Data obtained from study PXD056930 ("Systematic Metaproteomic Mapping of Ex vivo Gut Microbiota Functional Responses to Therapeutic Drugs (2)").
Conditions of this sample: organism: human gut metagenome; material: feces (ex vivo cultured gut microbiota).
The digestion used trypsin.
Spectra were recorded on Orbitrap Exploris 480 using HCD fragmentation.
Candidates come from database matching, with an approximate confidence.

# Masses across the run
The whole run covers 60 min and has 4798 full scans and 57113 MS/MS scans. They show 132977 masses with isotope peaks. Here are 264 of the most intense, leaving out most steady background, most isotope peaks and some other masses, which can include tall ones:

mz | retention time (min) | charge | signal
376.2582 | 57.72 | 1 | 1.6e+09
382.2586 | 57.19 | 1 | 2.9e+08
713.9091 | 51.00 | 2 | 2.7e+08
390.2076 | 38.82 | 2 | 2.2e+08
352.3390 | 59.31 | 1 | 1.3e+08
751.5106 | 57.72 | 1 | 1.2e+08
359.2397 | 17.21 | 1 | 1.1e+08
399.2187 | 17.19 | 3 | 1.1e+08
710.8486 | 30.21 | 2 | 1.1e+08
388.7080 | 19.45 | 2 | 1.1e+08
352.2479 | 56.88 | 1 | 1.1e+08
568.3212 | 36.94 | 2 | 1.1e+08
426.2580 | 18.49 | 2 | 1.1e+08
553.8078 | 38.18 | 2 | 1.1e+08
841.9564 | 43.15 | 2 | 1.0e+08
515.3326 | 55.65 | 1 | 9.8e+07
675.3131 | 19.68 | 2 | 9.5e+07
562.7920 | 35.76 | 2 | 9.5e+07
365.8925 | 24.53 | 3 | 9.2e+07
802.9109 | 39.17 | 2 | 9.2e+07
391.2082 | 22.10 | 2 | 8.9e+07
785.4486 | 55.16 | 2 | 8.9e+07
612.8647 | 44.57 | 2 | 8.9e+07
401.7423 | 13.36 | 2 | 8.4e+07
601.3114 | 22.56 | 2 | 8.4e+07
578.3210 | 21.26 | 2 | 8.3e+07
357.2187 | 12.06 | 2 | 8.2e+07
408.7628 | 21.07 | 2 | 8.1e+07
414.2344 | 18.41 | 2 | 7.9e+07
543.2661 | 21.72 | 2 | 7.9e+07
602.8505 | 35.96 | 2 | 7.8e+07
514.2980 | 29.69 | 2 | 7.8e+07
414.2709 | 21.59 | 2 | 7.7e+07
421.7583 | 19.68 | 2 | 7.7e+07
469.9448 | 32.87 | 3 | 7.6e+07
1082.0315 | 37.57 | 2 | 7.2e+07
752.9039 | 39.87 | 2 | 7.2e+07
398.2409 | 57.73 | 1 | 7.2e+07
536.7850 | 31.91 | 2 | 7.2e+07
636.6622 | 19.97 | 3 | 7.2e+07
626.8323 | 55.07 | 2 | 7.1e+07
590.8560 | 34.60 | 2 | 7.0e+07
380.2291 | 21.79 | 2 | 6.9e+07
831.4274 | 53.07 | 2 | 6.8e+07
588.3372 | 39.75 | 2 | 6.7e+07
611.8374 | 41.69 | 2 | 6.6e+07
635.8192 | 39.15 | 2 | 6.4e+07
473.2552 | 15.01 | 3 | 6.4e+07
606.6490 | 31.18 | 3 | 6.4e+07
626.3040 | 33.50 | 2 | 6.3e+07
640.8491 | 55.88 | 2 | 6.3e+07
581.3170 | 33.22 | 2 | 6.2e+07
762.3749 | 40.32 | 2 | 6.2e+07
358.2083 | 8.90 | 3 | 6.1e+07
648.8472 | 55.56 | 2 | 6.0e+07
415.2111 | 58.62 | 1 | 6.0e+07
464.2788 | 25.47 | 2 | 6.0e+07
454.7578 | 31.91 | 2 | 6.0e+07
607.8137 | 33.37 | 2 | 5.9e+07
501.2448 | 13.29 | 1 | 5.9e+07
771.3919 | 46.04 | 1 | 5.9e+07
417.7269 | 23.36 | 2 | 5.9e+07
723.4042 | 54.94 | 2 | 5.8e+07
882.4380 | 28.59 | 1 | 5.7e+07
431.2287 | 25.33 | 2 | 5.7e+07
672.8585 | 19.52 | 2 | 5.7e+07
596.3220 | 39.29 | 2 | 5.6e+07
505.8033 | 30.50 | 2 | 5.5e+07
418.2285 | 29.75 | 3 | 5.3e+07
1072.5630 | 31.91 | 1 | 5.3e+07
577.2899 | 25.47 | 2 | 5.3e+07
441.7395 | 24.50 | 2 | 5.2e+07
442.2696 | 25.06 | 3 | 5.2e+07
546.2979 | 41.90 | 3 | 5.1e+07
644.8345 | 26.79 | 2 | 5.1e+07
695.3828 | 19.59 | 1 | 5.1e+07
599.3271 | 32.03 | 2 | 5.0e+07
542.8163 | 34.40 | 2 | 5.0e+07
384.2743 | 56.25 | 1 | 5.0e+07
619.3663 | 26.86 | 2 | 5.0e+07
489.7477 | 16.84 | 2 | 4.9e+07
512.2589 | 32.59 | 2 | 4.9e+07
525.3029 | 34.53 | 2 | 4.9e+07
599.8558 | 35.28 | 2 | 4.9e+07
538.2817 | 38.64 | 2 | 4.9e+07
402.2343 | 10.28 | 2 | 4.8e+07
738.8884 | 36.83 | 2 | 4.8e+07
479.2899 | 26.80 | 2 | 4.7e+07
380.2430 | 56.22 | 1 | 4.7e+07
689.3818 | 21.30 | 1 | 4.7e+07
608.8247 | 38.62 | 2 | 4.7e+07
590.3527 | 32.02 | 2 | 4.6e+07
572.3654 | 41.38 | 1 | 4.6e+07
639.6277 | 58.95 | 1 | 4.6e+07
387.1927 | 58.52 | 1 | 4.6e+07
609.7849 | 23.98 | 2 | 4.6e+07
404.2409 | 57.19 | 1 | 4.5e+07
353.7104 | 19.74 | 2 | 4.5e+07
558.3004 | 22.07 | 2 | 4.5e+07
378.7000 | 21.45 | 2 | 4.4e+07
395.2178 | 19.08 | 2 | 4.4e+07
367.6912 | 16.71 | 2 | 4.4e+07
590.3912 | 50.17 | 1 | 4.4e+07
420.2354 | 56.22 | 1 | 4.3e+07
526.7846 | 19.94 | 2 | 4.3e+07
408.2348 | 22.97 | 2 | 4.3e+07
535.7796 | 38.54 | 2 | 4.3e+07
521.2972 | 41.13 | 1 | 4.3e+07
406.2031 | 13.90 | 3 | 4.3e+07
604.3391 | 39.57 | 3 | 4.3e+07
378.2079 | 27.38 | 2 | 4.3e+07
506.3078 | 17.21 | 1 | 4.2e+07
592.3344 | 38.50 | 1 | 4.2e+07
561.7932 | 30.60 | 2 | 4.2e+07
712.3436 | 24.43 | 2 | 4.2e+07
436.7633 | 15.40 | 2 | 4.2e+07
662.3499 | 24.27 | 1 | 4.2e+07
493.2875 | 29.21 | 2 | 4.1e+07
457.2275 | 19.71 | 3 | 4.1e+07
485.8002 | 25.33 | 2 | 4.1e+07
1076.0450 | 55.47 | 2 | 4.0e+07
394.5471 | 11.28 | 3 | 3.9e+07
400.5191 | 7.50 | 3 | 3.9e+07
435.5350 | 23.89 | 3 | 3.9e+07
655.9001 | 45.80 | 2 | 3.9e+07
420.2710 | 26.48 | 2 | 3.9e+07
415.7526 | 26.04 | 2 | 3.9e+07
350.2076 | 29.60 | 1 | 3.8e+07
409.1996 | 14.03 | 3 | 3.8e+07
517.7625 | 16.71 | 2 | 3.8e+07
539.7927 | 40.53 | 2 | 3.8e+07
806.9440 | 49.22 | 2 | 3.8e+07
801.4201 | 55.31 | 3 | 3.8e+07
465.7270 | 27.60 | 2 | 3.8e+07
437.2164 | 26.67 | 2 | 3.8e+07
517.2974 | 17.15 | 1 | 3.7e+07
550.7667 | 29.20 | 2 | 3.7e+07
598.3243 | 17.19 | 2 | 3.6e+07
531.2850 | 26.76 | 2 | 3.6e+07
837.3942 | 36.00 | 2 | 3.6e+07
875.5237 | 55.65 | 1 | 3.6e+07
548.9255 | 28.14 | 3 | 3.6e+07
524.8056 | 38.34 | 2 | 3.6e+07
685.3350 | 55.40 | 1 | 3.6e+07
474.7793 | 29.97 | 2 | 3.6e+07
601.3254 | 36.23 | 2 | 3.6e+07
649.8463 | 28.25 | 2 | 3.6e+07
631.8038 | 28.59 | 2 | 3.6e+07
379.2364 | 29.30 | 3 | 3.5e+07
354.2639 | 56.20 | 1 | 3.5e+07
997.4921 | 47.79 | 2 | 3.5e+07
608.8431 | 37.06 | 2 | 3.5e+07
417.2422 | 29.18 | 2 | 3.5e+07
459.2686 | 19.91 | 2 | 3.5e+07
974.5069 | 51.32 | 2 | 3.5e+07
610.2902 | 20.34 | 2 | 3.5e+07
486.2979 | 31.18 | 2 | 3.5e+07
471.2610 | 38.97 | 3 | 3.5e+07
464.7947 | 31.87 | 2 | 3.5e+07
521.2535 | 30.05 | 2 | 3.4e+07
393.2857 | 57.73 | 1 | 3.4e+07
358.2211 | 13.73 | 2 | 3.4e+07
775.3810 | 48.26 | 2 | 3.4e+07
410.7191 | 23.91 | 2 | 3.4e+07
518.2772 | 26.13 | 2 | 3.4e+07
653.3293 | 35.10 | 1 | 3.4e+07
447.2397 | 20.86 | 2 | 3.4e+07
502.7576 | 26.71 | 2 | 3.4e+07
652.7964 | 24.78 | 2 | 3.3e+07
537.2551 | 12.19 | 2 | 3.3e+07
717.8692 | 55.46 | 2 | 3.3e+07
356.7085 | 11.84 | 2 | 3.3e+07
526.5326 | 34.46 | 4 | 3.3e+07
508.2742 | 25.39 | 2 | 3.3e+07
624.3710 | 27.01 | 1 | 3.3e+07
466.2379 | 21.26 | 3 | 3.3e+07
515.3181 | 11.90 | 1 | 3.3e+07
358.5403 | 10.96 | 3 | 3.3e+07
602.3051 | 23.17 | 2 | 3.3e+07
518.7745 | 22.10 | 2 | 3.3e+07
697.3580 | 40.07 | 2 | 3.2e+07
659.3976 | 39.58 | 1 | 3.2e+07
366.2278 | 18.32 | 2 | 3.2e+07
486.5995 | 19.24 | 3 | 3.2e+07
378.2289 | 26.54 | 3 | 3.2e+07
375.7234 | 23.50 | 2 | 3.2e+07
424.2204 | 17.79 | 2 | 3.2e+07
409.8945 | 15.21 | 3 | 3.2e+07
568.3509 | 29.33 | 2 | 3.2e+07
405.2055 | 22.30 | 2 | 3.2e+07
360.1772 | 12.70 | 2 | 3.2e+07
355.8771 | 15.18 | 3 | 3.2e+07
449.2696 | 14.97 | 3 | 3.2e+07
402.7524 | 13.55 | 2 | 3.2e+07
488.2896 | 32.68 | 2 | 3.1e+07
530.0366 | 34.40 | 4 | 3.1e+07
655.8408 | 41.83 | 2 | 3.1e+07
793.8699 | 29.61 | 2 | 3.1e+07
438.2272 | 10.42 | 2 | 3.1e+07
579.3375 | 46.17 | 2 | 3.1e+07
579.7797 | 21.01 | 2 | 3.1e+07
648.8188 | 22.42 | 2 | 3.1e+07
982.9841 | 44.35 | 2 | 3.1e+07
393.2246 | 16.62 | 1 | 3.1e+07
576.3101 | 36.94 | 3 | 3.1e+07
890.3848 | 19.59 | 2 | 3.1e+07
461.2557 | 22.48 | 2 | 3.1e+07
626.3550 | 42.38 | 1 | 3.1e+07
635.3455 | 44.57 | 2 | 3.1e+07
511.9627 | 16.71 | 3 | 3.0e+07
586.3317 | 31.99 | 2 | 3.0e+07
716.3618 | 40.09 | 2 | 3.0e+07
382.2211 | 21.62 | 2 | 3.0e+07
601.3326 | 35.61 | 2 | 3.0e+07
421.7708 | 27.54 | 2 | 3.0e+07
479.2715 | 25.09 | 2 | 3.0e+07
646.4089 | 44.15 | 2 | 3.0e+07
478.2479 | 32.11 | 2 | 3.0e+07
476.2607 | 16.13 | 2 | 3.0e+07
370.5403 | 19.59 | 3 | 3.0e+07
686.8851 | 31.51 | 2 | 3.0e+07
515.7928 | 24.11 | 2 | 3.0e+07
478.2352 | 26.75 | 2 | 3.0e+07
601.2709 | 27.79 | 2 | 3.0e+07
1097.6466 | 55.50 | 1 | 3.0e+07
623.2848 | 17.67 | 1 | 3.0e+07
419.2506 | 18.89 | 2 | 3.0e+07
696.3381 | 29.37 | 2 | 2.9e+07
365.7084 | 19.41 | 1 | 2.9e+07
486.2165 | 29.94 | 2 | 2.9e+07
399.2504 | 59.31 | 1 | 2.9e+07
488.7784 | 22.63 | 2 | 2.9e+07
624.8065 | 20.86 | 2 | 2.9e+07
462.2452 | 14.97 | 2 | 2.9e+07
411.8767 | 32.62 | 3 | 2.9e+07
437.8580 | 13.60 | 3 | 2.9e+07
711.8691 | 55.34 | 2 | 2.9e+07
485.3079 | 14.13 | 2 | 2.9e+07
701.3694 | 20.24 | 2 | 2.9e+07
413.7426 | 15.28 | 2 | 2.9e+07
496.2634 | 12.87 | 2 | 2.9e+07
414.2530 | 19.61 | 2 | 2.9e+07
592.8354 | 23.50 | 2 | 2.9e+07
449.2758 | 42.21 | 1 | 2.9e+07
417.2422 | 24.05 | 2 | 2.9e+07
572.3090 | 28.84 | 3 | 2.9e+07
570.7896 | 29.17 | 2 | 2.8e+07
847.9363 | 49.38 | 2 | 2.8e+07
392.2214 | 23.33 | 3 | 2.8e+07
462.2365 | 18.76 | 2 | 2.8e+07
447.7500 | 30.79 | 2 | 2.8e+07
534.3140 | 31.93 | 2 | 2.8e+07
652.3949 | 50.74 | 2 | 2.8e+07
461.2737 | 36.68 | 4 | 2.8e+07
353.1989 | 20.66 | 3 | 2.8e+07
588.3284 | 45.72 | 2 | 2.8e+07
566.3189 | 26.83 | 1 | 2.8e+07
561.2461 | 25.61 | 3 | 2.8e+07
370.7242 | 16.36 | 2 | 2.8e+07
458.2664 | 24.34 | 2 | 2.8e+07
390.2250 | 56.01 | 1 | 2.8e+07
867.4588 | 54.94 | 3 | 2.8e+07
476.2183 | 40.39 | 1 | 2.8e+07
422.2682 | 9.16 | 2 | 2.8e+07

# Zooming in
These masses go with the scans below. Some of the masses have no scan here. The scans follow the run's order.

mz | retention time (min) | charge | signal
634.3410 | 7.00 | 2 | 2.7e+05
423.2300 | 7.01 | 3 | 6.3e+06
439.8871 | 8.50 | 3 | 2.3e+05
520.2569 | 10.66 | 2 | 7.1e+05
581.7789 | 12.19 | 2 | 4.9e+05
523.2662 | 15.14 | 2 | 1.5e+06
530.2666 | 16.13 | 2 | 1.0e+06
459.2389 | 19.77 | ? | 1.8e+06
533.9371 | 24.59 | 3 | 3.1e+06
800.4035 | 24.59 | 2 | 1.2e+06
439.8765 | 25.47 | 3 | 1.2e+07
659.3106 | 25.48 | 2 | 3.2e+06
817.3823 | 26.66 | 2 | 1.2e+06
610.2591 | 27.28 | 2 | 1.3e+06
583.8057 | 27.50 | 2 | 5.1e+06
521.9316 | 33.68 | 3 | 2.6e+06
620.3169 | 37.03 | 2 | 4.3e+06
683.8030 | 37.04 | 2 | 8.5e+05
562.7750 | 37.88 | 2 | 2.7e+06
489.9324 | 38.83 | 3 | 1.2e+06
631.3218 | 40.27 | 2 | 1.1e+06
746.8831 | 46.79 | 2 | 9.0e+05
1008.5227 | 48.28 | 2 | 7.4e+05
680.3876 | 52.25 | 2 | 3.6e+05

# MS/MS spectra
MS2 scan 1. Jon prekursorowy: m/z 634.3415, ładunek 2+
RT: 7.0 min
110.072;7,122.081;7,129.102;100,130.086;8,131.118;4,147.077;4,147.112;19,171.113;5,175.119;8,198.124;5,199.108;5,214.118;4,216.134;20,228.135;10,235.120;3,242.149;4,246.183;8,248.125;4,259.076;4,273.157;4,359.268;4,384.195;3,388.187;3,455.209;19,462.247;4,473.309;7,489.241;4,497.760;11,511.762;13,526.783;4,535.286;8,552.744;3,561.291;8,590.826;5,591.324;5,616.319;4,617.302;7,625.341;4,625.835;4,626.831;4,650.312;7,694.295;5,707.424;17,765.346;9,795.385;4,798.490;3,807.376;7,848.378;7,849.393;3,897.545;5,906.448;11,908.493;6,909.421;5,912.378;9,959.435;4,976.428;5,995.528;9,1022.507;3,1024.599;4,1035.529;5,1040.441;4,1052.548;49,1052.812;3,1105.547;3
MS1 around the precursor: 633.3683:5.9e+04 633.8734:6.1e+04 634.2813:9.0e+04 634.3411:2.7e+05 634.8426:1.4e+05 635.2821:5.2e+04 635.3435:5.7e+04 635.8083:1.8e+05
Best hit: SKGSSNPHNLVK
Assignment confidence: very strong, 99%
Marked peaks:
  129.102 y1-18
  1052.548 y10
  216.134 b2
  147.112 y1
  455.209 b9^2
  707.424 y6
  511.762 b10^2
  228.135 int(NL)
  995.528 y9
  561.291 b11^2
  246.183 y2
  130.086 y1-17
  473.309 y4
  110.072 immonium H
  908.493 y8
  1035.529 y10-17
  909.421 b9
  199.108 b2-17
  591.324 y11^2 iso1
  198.124 b2-18
  590.826 y11^2
  273.157 b3
  625.835 prec-17^2
  795.385 b8
  526.783 y10^2
  625.341 prec-18^2
  462.247 int(PHNL)
  359.268 y3
  235.120 int(PH)
  1022.507 b10

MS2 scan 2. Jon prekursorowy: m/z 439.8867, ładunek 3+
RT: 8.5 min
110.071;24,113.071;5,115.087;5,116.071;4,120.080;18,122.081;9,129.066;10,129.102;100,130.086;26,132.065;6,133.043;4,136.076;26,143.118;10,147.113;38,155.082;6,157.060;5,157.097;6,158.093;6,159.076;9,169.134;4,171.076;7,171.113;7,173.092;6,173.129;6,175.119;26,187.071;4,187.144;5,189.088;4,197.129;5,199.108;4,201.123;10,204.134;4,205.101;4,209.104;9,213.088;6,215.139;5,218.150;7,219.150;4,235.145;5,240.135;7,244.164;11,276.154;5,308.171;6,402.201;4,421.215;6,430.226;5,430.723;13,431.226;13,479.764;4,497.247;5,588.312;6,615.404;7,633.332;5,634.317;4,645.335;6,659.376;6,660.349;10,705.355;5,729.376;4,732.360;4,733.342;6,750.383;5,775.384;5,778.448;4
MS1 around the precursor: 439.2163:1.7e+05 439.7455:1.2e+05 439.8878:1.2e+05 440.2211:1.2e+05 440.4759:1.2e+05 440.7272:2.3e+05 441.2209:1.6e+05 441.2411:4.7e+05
Best hit: unknown

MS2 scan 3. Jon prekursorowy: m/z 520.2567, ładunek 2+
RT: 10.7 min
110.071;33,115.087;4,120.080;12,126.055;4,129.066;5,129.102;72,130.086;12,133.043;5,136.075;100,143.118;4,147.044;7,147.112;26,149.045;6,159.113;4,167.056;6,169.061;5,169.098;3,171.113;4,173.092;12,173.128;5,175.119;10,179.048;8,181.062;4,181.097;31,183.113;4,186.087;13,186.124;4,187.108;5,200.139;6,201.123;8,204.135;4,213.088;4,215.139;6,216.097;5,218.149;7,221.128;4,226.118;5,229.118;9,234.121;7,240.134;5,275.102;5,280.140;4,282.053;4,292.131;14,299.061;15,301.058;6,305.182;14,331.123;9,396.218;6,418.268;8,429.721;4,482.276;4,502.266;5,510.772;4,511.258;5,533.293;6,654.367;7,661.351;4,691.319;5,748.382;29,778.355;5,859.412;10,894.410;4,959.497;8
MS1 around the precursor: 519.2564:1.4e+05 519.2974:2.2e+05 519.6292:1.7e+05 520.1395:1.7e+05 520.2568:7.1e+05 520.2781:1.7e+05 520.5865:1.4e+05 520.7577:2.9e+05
Best hit: YQSQDISAK
Assignment confidence: very strong, 99%
Marked peaks:
  136.075 immonium Y
  129.102 y1-18
  748.382 y7
  147.112 y1
  292.131 b2
  305.182 y3
  130.086 y1-17
  859.412 y8-17
  331.123 int(SQD)
  201.123 y2-17
  418.268 y4
  218.149 y2
  200.139 y2-18
  533.293 y5
  275.102 b2-17
  511.258 prec-18^2
  429.721 y8-18^2
  661.351 y6

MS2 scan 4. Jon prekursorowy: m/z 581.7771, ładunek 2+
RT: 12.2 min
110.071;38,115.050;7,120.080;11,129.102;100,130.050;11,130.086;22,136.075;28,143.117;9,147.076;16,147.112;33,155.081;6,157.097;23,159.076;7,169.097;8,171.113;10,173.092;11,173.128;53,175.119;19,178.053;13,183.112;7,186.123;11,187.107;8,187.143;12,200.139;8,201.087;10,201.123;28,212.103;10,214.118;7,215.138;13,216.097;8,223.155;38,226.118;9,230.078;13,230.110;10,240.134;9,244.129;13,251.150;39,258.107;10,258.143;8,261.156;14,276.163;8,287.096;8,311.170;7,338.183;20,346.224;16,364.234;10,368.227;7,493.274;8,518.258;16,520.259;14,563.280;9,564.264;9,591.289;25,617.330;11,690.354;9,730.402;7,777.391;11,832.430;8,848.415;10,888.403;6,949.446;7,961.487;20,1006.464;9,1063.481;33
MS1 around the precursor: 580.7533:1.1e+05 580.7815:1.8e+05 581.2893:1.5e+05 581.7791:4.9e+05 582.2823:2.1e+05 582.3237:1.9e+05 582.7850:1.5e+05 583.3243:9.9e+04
Best hit: VGGGDSVAC[Carbamidomethyl]VNK
Assignment confidence: very strong, 99%
Marked peaks:
  129.102 a2
  147.112 y1
  1063.481 y11
  591.289 y5
  157.097 b2
  130.086 y1-17
  520.259 y4
  261.156 y2
  230.078 int(GGD)
  244.129 y2-17
  777.391 y7
  186.123 a3
  1006.464 y10
  240.134 int(SVA-18)
  690.354 y6
  287.096 int(GGGD)
  258.143 int(SVA)
  949.446 y9
  214.118 b3

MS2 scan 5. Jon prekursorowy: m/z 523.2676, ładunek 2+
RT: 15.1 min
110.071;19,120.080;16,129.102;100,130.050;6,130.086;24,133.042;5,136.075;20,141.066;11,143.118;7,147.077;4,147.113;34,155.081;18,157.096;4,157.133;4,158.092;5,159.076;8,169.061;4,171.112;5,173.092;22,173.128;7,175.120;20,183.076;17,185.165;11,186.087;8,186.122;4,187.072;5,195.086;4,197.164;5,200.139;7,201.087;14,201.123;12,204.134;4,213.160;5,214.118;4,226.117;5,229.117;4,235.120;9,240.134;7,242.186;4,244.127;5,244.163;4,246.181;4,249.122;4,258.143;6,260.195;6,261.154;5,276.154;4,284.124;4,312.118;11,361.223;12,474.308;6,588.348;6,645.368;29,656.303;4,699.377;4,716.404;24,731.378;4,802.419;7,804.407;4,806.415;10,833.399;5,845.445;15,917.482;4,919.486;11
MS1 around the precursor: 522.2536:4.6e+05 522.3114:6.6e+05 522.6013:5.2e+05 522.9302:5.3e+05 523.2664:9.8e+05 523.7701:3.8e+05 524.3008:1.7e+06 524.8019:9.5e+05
Best hit: EAEAGNISVR
Assignment confidence: weak, 50%
Other possibilities: EAEAGNLSVR [weak, 50%]
Marked peaks, taking the likeliest candidate:
  645.368 y6
  716.404 y7
  173.092 a2
  175.120 y1
  183.076 b2-18
  845.445 y8
  201.087 b2
  361.223 y3
  312.118 b3-18
  474.308 y4
  588.348 y5
  158.092 y1-17
  699.377 y7-17

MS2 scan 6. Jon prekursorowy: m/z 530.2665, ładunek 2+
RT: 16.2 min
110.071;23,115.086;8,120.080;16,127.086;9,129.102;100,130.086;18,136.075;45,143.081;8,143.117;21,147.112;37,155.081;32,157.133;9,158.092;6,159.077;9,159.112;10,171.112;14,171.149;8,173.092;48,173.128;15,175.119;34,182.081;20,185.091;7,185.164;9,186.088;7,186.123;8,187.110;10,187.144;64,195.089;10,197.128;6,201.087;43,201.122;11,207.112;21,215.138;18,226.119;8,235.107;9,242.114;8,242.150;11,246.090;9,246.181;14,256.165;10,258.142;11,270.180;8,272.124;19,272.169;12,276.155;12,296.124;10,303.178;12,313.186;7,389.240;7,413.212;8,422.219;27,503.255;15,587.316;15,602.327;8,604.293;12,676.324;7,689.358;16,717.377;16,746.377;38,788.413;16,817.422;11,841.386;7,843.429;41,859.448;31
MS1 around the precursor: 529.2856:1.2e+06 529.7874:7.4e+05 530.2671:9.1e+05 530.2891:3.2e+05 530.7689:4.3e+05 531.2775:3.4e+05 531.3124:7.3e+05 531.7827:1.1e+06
Best hit: AEAALQDDVK
Assignment confidence: very strong, 99%
Marked peaks:
  129.102 y1-18
  173.092 a2
  201.087 b2
  147.112 y1
  859.448 y8
  272.124 b3
  130.086 y1-17
  788.413 y7
  717.377 y6
  246.181 y2
  604.293 y5
  256.165 int(AAL)
  313.186 int(ALQ)

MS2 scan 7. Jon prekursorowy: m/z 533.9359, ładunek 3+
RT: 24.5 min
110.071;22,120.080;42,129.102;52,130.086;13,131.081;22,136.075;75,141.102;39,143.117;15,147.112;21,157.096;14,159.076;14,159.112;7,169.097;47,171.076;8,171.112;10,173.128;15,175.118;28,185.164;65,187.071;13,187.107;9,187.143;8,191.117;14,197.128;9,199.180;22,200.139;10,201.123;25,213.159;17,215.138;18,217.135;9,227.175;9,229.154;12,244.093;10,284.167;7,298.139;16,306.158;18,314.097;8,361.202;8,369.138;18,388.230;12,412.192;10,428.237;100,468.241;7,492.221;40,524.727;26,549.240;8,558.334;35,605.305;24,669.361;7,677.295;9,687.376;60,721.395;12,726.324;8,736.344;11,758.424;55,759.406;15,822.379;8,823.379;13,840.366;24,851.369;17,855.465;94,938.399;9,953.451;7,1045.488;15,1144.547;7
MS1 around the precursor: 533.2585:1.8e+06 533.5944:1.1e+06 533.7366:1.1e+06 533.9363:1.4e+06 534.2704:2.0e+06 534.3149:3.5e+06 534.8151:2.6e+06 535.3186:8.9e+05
Best hit: VGEGIVSSIGSSENHK
Assignment confidence: strong, 90%
Marked peaks:
  129.102 a2
  110.071 immonium H
  147.112 y1
  1045.488 y10
  157.096 b2
  130.086 y1-17
  284.167 y2
  1144.547 y11

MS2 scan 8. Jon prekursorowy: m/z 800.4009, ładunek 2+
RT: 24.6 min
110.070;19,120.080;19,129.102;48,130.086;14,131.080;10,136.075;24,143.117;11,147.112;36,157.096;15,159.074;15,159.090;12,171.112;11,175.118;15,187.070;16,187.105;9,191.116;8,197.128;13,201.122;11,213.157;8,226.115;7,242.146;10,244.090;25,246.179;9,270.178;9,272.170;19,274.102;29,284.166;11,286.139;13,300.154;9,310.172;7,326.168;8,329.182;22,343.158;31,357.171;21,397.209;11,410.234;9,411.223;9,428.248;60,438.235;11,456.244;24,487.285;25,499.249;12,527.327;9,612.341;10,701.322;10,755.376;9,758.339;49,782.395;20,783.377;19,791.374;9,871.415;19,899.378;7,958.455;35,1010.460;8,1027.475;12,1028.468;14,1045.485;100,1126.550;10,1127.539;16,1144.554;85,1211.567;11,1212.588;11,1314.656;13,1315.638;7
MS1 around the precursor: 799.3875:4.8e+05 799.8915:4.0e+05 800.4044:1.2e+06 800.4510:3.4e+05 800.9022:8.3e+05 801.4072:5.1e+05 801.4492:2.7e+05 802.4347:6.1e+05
The same neutral mass as scan 7, in a different charge state and at about the same time. Shared peaks include that scan's b2, y1, y10 and y11.
Best hit: VGEGIVSSIGSSENHK
Assignment confidence: very strong, 99%
Marked peaks:
  1045.485 y10
  1144.554 y11
  428.248 a5
  758.339 y7
  129.102 a2
  147.112 y1
  958.455 y9
  343.158 b4
  244.090 int(EN)
  456.244 b5
  110.070 immonium H
  871.415 y8
  187.070 int(GE)
  157.096 b2
  159.074 int(GE-28)
  1028.468 y10-17
  130.086 y1-17
  1314.656 y13
  286.139 b3
  1027.475 y10-18
  201.122 int(SI)
  143.117 int(GI-28)
  171.112 int(GI)
  438.235 b5-18
  701.322 y6
  1126.550 y11-18
  300.154 int(EGI)
  270.178 int(GIV)
  187.105 int(VS)
  213.157 int(IV)

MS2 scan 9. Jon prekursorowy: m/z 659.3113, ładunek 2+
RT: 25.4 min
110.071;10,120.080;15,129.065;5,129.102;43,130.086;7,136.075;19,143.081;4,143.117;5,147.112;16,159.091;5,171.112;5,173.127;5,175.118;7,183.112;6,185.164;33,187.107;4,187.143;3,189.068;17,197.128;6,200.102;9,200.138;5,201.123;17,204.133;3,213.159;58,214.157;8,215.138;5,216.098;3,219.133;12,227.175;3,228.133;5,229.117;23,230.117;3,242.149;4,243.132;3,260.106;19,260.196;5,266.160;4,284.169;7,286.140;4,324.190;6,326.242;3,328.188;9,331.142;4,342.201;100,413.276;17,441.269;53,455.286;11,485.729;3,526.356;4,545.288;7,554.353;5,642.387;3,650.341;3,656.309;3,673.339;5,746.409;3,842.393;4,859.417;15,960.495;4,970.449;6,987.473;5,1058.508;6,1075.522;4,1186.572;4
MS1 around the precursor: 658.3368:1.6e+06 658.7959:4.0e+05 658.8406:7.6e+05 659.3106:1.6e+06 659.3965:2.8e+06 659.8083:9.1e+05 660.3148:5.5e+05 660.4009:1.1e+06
Best hit: MGAAQWQNFHK
Assignment confidence: very strong, 99%
Marked peaks:
  129.102 y1-18
  260.106 b3
  189.068 b2
  147.112 y1
  120.080 immonium F
  859.417 y6
  110.071 immonium H
  200.102 int(GAA)
  130.086 y1-17
  284.169 y2
  970.449 y7-17
  1058.508 y8
  673.339 y5
  987.473 y7
  159.091 immonium W
  331.142 b4
  266.160 y2-18
  842.393 y6-17
  1186.572 y10
  656.309 y5-17
  485.729 y7-17^2

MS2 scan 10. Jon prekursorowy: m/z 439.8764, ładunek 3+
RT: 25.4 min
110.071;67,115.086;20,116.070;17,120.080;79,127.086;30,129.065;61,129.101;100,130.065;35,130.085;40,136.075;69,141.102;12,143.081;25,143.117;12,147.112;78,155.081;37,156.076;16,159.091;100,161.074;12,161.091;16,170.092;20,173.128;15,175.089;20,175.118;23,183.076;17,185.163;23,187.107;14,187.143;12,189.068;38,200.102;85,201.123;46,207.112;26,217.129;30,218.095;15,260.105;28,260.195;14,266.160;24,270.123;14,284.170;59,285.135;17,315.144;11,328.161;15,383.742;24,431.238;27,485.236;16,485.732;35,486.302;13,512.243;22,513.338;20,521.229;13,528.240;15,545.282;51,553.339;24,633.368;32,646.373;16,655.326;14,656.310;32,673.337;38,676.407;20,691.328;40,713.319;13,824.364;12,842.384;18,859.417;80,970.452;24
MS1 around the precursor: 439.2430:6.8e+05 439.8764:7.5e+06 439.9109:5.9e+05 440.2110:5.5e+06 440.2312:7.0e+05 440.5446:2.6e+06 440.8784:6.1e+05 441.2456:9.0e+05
The same neutral mass as scan 9, in a different charge state and at about the same time. The peaks in common include that scan's b2, b3, y1, y2, y5 and y6.
Best hit: MGAAQWQNFHK
Assignment confidence: very strong, 99%
Marked peaks:
  129.101 y1-18
  159.091 immonium W
  200.102 int(AQ)
  859.417 y6
  120.080 immonium F
  147.112 y1
  110.071 immonium H
  129.065 int(GA)
  284.170 y2
  545.282 y4
  130.085 y1-17
  189.068 b2
  673.337 y5
  485.732 y7-17^2
  656.310 y5-17
  260.105 b3
  431.238 y3
  143.081 int(AA)
  970.452 y7-17
  266.160 y2-18
  115.086 int(AA-28)
  842.384 y6-17
  285.135 int(FH)
  328.161 int(GAAQ)
  161.074 a2
  315.144 int(QW)

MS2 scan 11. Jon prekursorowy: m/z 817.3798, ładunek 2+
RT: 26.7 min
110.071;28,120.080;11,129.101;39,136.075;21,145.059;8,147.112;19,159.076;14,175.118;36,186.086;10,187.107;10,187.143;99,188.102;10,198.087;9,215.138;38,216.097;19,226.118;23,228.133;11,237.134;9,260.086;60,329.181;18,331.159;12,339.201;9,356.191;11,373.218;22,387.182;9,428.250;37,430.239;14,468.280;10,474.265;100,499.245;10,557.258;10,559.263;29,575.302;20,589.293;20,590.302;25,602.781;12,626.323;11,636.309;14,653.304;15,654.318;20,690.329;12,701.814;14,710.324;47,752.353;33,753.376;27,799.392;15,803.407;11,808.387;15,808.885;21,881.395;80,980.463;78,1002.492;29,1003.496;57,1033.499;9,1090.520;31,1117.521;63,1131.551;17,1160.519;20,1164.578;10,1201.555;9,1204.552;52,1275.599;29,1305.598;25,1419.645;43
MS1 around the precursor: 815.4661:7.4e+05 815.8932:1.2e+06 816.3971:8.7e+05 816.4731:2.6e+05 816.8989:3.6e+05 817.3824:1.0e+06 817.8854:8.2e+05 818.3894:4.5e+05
Best hit: SGDVGQGTELDGLEEK
Assignment confidence: strong, 90%
Marked peaks:
  260.086 b3
  129.101 y1-18
  1090.520 y10
  1275.599 y12
  575.302 y5
  147.112 y1
  690.329 y6
  803.407 y7
  1201.555 y11-17
  387.182 y3-18
  1033.499 y9
  145.059 b2

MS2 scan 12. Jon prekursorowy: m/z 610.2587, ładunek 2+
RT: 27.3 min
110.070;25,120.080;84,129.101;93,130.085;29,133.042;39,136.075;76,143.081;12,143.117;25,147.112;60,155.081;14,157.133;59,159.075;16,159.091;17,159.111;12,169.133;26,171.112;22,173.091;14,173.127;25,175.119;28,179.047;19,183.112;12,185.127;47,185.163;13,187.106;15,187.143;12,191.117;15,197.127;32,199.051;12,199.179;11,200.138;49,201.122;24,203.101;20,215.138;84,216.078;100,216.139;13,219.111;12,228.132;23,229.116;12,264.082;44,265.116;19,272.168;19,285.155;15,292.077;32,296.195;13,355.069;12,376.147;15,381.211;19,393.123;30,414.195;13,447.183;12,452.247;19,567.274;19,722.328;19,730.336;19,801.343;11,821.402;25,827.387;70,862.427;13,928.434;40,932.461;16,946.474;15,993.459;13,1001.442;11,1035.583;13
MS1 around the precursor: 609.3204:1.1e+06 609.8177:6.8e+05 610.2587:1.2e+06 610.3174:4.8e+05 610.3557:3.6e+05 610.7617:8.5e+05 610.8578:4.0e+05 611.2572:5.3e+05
Best hit: C[Carbamidomethyl]MTPYDASFK
Assignment confidence: very strong, 99%
Marked peaks:
  129.101 y1-18
  120.080 immonium F
  136.075 immonium Y
  827.387 y7
  147.112 y1
  264.082 a2
  928.434 y8
  133.042 a1
  292.077 b2
  393.123 b3
  130.085 y1-17
  567.274 y5
  452.247 y4
  381.211 y3
  730.336 y6
  376.147 int(PYD)
  414.195 y7^2
  447.183 int(PYDA)

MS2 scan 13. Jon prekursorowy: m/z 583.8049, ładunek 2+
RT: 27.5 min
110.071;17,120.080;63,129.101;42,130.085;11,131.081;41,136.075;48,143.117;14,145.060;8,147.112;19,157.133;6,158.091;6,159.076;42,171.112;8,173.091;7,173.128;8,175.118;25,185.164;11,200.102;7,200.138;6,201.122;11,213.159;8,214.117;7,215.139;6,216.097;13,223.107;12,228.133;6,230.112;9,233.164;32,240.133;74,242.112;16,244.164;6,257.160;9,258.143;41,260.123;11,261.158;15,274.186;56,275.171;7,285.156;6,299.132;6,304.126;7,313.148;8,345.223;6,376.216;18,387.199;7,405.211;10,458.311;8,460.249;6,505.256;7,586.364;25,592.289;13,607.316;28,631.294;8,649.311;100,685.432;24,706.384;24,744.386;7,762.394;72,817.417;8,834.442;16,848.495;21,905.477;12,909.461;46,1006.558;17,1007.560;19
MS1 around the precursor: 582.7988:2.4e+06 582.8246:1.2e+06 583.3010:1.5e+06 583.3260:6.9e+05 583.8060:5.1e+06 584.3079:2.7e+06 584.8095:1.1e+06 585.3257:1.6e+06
Best hit: GSLFLGSETQK
Assignment confidence: weak, 60%
Other possibilities: GSFLLGSETQK [very weak, 15%]
Marked peaks, taking the likeliest candidate:
  649.311 y6
  240.133 b3-18
  762.394 y7
  120.080 immonium F
  909.461 y8
  129.101 y1-18
  258.143 b3
  233.164 int(LF-28)
  147.112 y1
  376.216 y3
  261.158 int(LF)
  143.117 int(LG-28)
  592.289 y5
  201.122 int(SL)
  130.085 y1-17
  405.211 b4
  230.112 int(TQ)
  257.160 y2-18
  173.128 int(SL-28)
  171.112 int(LG)
  145.060 b2
  275.171 y2
  744.386 y7-18
  387.199 b4-18
  505.256 y4

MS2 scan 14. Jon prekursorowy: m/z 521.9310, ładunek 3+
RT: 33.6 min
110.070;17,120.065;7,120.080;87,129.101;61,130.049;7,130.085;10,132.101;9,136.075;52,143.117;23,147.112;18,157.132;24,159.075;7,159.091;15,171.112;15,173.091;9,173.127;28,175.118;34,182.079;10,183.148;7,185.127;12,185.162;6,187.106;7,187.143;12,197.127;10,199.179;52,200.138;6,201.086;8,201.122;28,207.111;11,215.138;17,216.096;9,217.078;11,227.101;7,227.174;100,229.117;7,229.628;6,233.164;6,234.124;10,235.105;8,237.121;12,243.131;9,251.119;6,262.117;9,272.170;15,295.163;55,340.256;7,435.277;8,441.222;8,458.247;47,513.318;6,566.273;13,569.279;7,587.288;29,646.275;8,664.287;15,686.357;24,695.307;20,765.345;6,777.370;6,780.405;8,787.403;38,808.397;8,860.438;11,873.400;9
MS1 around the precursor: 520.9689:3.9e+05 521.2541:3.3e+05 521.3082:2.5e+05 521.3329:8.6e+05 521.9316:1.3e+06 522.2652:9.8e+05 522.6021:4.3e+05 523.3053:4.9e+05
Best hit: FKDGDTITVEPWR
Assignment confidence: very strong, 99%
Marked peaks:
  120.080 immonium F
  458.247 y3
  787.403 y6
  175.118 y1
  587.288 y4
  686.357 y5
  664.287 b6
  159.091 immonium W
  216.096 b4-17^2
  646.275 b6-18
  441.222 y3-17
  569.279 y4-18
  229.628 y3^2
  777.370 b7

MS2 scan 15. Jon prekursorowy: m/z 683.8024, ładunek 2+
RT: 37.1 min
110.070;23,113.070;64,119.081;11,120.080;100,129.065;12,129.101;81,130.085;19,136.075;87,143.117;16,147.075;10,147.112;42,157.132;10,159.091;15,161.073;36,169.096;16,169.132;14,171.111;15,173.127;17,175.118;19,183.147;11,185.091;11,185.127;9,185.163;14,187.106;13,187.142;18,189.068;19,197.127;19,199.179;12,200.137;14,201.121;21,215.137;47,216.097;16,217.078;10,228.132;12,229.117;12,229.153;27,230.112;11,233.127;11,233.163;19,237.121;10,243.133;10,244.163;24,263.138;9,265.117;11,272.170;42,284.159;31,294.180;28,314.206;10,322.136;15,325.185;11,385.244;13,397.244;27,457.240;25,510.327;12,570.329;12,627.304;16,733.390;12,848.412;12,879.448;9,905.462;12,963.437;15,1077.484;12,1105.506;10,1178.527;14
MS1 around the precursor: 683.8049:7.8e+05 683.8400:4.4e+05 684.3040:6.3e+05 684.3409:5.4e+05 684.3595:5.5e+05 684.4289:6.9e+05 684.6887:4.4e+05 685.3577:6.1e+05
Best hit: GMTNDDYLYFK
Assignment confidence: very strong, 99%
Marked peaks:
  120.080 immonium F
  136.075 immonium Y
  129.101 y1-18
  147.112 y1
  161.073 a2
  294.180 y2
  457.240 y3
  130.085 y1-17
  189.068 b2
  963.437 y7
  1178.527 y9
  570.329 y4
  1077.484 y8
  848.412 y6
  733.390 y5

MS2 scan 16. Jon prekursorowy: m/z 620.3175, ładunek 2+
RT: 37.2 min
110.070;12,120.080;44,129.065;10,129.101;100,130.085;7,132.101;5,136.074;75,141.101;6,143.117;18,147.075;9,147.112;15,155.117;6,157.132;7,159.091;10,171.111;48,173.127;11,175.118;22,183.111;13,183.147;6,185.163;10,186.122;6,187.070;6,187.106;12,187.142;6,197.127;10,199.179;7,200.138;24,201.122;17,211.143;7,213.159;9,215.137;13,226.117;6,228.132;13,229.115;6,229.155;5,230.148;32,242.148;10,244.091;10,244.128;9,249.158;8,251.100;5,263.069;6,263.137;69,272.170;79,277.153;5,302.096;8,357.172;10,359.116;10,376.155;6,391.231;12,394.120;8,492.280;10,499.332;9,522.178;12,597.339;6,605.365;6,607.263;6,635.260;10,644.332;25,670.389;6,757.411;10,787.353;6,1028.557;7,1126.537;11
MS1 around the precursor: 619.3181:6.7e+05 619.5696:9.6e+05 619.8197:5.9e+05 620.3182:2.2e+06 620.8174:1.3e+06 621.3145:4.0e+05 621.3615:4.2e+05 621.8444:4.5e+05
Best hit: IGADDYITKPF
Assignment confidence: strong, 85%
Other possibilities: IGADDYLTKPF [very weak, 15%]
Marked peaks, taking the likeliest candidate:
  136.074 immonium Y
  263.137 y2
  171.111 b2
  120.080 immonium F
  143.117 a2
  391.231 y3
  1126.537 y10
  357.172 b4
  492.280 y4
  242.148 b3
  635.260 b6
  359.116 int(GADD)
  244.091 int(GAD)
  302.096 int(ADD)
  394.120 int(DDY)
  605.365 y5

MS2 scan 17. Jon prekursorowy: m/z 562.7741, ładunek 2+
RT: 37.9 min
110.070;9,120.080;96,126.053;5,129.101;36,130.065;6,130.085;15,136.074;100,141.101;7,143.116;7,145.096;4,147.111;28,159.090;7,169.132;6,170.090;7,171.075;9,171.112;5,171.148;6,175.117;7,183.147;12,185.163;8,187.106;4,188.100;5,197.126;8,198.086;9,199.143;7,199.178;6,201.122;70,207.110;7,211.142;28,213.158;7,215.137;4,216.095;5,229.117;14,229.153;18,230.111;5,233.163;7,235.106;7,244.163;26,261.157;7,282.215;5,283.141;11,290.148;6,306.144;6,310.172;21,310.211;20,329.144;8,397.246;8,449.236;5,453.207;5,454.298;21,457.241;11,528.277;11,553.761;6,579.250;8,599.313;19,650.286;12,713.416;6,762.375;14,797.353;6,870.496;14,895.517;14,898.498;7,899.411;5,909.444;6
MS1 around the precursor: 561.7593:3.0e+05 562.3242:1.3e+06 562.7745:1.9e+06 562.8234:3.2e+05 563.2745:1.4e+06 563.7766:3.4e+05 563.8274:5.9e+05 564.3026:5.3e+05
Best hit: QSFYAAFYK
Assignment confidence: very strong, 99%
Marked peaks:
  136.074 immonium Y
  120.080 immonium F
  129.101 y1-18
  147.111 y1
  310.172 y2
  599.313 y5
  130.085 y1-17
  762.375 y6
  650.286 b6-18
  528.277 y4
  457.241 y3
  198.086 b2-18
  579.250 b5-18
  235.106 int(SF)
  207.110 int(SF-28)
  553.761 prec-18^2
  797.353 b7-18
  909.444 y7
  290.148 int(AAF)
  306.144 int(YAA)
  188.100 a2
  453.207 int(FYAA)
  216.095 b2

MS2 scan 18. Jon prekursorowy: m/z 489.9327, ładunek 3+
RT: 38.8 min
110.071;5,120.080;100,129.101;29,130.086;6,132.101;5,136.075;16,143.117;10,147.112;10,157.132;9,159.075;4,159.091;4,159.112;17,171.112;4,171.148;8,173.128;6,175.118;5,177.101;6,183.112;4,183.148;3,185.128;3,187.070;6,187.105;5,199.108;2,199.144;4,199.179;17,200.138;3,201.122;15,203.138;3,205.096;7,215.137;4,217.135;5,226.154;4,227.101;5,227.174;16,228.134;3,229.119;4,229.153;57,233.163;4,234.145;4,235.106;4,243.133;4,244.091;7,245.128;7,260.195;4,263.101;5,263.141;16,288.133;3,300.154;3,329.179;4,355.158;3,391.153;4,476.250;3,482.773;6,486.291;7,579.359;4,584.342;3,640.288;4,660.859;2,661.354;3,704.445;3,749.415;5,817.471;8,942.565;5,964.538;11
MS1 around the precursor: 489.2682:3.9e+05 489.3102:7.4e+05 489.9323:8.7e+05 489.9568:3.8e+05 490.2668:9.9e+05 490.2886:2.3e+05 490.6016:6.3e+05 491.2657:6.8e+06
Best hit: FGEGIFGADKVLSK
Assignment confidence: strong, 90%
Marked peaks:
  120.080 immonium F
  129.101 y1-18
  964.538 y9
  147.112 y1
  817.471 y8
  244.091 int(GEG)
  205.096 b2
  482.773 y9^2
  177.101 a2
  130.086 y1-17
  215.137 y4-17^2
  234.145 y2
  300.154 int(EGI)
  661.354 y13^2 iso1
  660.859 y13^2

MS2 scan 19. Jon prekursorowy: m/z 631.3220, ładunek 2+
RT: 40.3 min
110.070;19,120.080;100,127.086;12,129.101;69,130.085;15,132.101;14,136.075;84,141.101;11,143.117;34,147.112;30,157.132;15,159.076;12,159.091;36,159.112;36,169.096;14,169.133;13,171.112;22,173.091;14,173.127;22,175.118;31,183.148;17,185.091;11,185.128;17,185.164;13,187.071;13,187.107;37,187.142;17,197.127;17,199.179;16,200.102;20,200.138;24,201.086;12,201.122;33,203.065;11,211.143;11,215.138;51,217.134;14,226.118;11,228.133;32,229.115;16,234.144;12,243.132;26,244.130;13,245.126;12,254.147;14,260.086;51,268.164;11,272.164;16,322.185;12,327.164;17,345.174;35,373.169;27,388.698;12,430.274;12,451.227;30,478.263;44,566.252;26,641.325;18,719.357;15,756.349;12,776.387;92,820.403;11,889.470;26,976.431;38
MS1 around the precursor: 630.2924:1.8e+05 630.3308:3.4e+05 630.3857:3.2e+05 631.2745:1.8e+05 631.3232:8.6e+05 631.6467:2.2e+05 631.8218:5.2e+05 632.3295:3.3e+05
Best hit: SDGIIPLN[Deamidated]EFR
Assignment confidence: very strong, 99%
Marked peaks:
  120.080 immonium F
  776.387 y6
  260.086 b3
  345.174 a4
  175.118 y1
  451.227 y3
  373.169 b4
  566.252 y4
  889.470 y7
  388.698 y6^2
  322.185 y2
  203.065 b2

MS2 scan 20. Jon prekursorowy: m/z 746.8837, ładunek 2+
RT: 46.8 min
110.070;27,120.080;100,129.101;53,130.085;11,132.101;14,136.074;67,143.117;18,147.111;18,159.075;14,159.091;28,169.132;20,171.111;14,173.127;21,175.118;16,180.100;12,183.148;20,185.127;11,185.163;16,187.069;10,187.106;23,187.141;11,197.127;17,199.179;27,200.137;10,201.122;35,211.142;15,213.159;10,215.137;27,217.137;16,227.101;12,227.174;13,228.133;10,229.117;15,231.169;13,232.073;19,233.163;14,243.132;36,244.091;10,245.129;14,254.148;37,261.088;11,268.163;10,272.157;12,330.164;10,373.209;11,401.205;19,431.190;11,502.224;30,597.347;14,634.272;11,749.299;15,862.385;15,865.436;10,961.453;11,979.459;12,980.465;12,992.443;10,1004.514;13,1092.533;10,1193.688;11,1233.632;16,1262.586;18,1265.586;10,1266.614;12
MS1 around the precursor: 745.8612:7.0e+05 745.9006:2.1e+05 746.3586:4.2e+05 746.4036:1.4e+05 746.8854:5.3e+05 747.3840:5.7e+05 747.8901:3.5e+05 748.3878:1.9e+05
Best hit: none found

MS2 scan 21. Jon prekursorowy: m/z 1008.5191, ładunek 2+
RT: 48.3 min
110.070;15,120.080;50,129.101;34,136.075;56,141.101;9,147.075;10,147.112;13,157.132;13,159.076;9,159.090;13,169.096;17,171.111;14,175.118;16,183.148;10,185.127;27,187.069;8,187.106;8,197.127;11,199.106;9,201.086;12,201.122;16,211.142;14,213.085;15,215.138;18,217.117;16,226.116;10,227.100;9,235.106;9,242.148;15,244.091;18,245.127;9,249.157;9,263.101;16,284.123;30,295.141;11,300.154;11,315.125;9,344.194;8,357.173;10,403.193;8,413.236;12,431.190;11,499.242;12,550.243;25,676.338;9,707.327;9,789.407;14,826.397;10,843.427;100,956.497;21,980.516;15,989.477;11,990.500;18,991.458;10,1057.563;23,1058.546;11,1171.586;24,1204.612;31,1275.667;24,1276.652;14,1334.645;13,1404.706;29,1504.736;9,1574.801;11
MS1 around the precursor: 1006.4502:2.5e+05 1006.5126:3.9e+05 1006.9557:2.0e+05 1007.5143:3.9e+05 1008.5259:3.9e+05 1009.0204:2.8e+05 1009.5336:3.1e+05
Best hit: AAIGEGLEAFTIPGSVAEQR
Assignment confidence: strong, 90%
Marked peaks:
  843.427 y8
  120.080 immonium F
  1204.612 y11
  1404.706 y13
  1275.667 y12
  1057.563 y10
  956.497 y9
  244.091 int(GEG)
  175.118 y1
  242.148 int(AIG)
  499.242 b6
  300.154 int(IGE)
  1574.801 y15
  826.397 y8-17
  357.173 int(IGEG)

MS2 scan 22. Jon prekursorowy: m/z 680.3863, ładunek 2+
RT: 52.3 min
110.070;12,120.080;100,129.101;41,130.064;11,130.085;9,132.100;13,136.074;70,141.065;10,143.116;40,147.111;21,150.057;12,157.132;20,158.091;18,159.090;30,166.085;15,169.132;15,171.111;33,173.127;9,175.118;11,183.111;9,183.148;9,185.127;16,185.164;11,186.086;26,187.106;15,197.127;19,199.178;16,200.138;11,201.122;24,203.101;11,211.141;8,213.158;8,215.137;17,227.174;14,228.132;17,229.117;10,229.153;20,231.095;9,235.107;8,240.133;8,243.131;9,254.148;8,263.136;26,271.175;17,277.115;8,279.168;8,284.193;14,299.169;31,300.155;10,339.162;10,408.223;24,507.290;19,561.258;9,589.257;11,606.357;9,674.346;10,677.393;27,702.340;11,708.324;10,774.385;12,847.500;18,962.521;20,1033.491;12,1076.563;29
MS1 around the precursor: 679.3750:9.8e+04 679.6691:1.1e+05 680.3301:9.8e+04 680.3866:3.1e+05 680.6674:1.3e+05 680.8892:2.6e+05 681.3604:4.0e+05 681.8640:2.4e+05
Best hit: GLLNDGLAVVGGFK
Assignment confidence: very strong, 99%
Marked peaks:
  120.080 immonium F
  129.101 y1-18
  143.116 a2
  171.111 b2
  1076.563 y11
  677.393 y7
  408.223 y4
  147.111 y1
  962.521 y10
  507.290 y5
  847.500 y9
  284.193 b3
  130.085 y1-17
  606.357 y6

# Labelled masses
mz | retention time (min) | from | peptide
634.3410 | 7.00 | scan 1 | SKGSSNPHNLVK
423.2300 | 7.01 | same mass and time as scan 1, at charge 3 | SKGSSNPHNLVK
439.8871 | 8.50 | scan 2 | unassigned
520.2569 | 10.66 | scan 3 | YQSQDISAK
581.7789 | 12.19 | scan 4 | VGGGDSVAC[Carbamidomethyl]VNK
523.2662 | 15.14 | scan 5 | EAEAGNISVR (I or L uncertain)
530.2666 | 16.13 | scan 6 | AEAALQDDVK
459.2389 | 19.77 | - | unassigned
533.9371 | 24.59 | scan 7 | VGEGIVSSIGSSENHK
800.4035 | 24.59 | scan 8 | VGEGIVSSIGSSENHK
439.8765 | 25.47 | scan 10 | MGAAQWQNFHK
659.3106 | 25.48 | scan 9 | MGAAQWQNFHK
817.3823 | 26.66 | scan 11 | SGDVGQGTELDGLEEK
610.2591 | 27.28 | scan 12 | C[Carbamidomethyl]MTPYDASFK
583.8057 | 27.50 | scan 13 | GSLFLGSETQK (uncertain)
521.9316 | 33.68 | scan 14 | FKDGDTITVEPWR
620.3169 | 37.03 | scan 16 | IGADDYITKPF
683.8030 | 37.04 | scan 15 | GMTNDDYLYFK
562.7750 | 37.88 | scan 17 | QSFYAAFYK
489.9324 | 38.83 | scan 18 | FGEGIFGADKVLSK
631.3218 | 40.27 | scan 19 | SDGIIPLN[Deamidated]EFR
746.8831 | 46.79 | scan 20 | unassigned
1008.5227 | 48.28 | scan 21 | AAIGEGLEAFTIPGSVAEQR
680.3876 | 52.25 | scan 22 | GLLNDGLAVVGGFK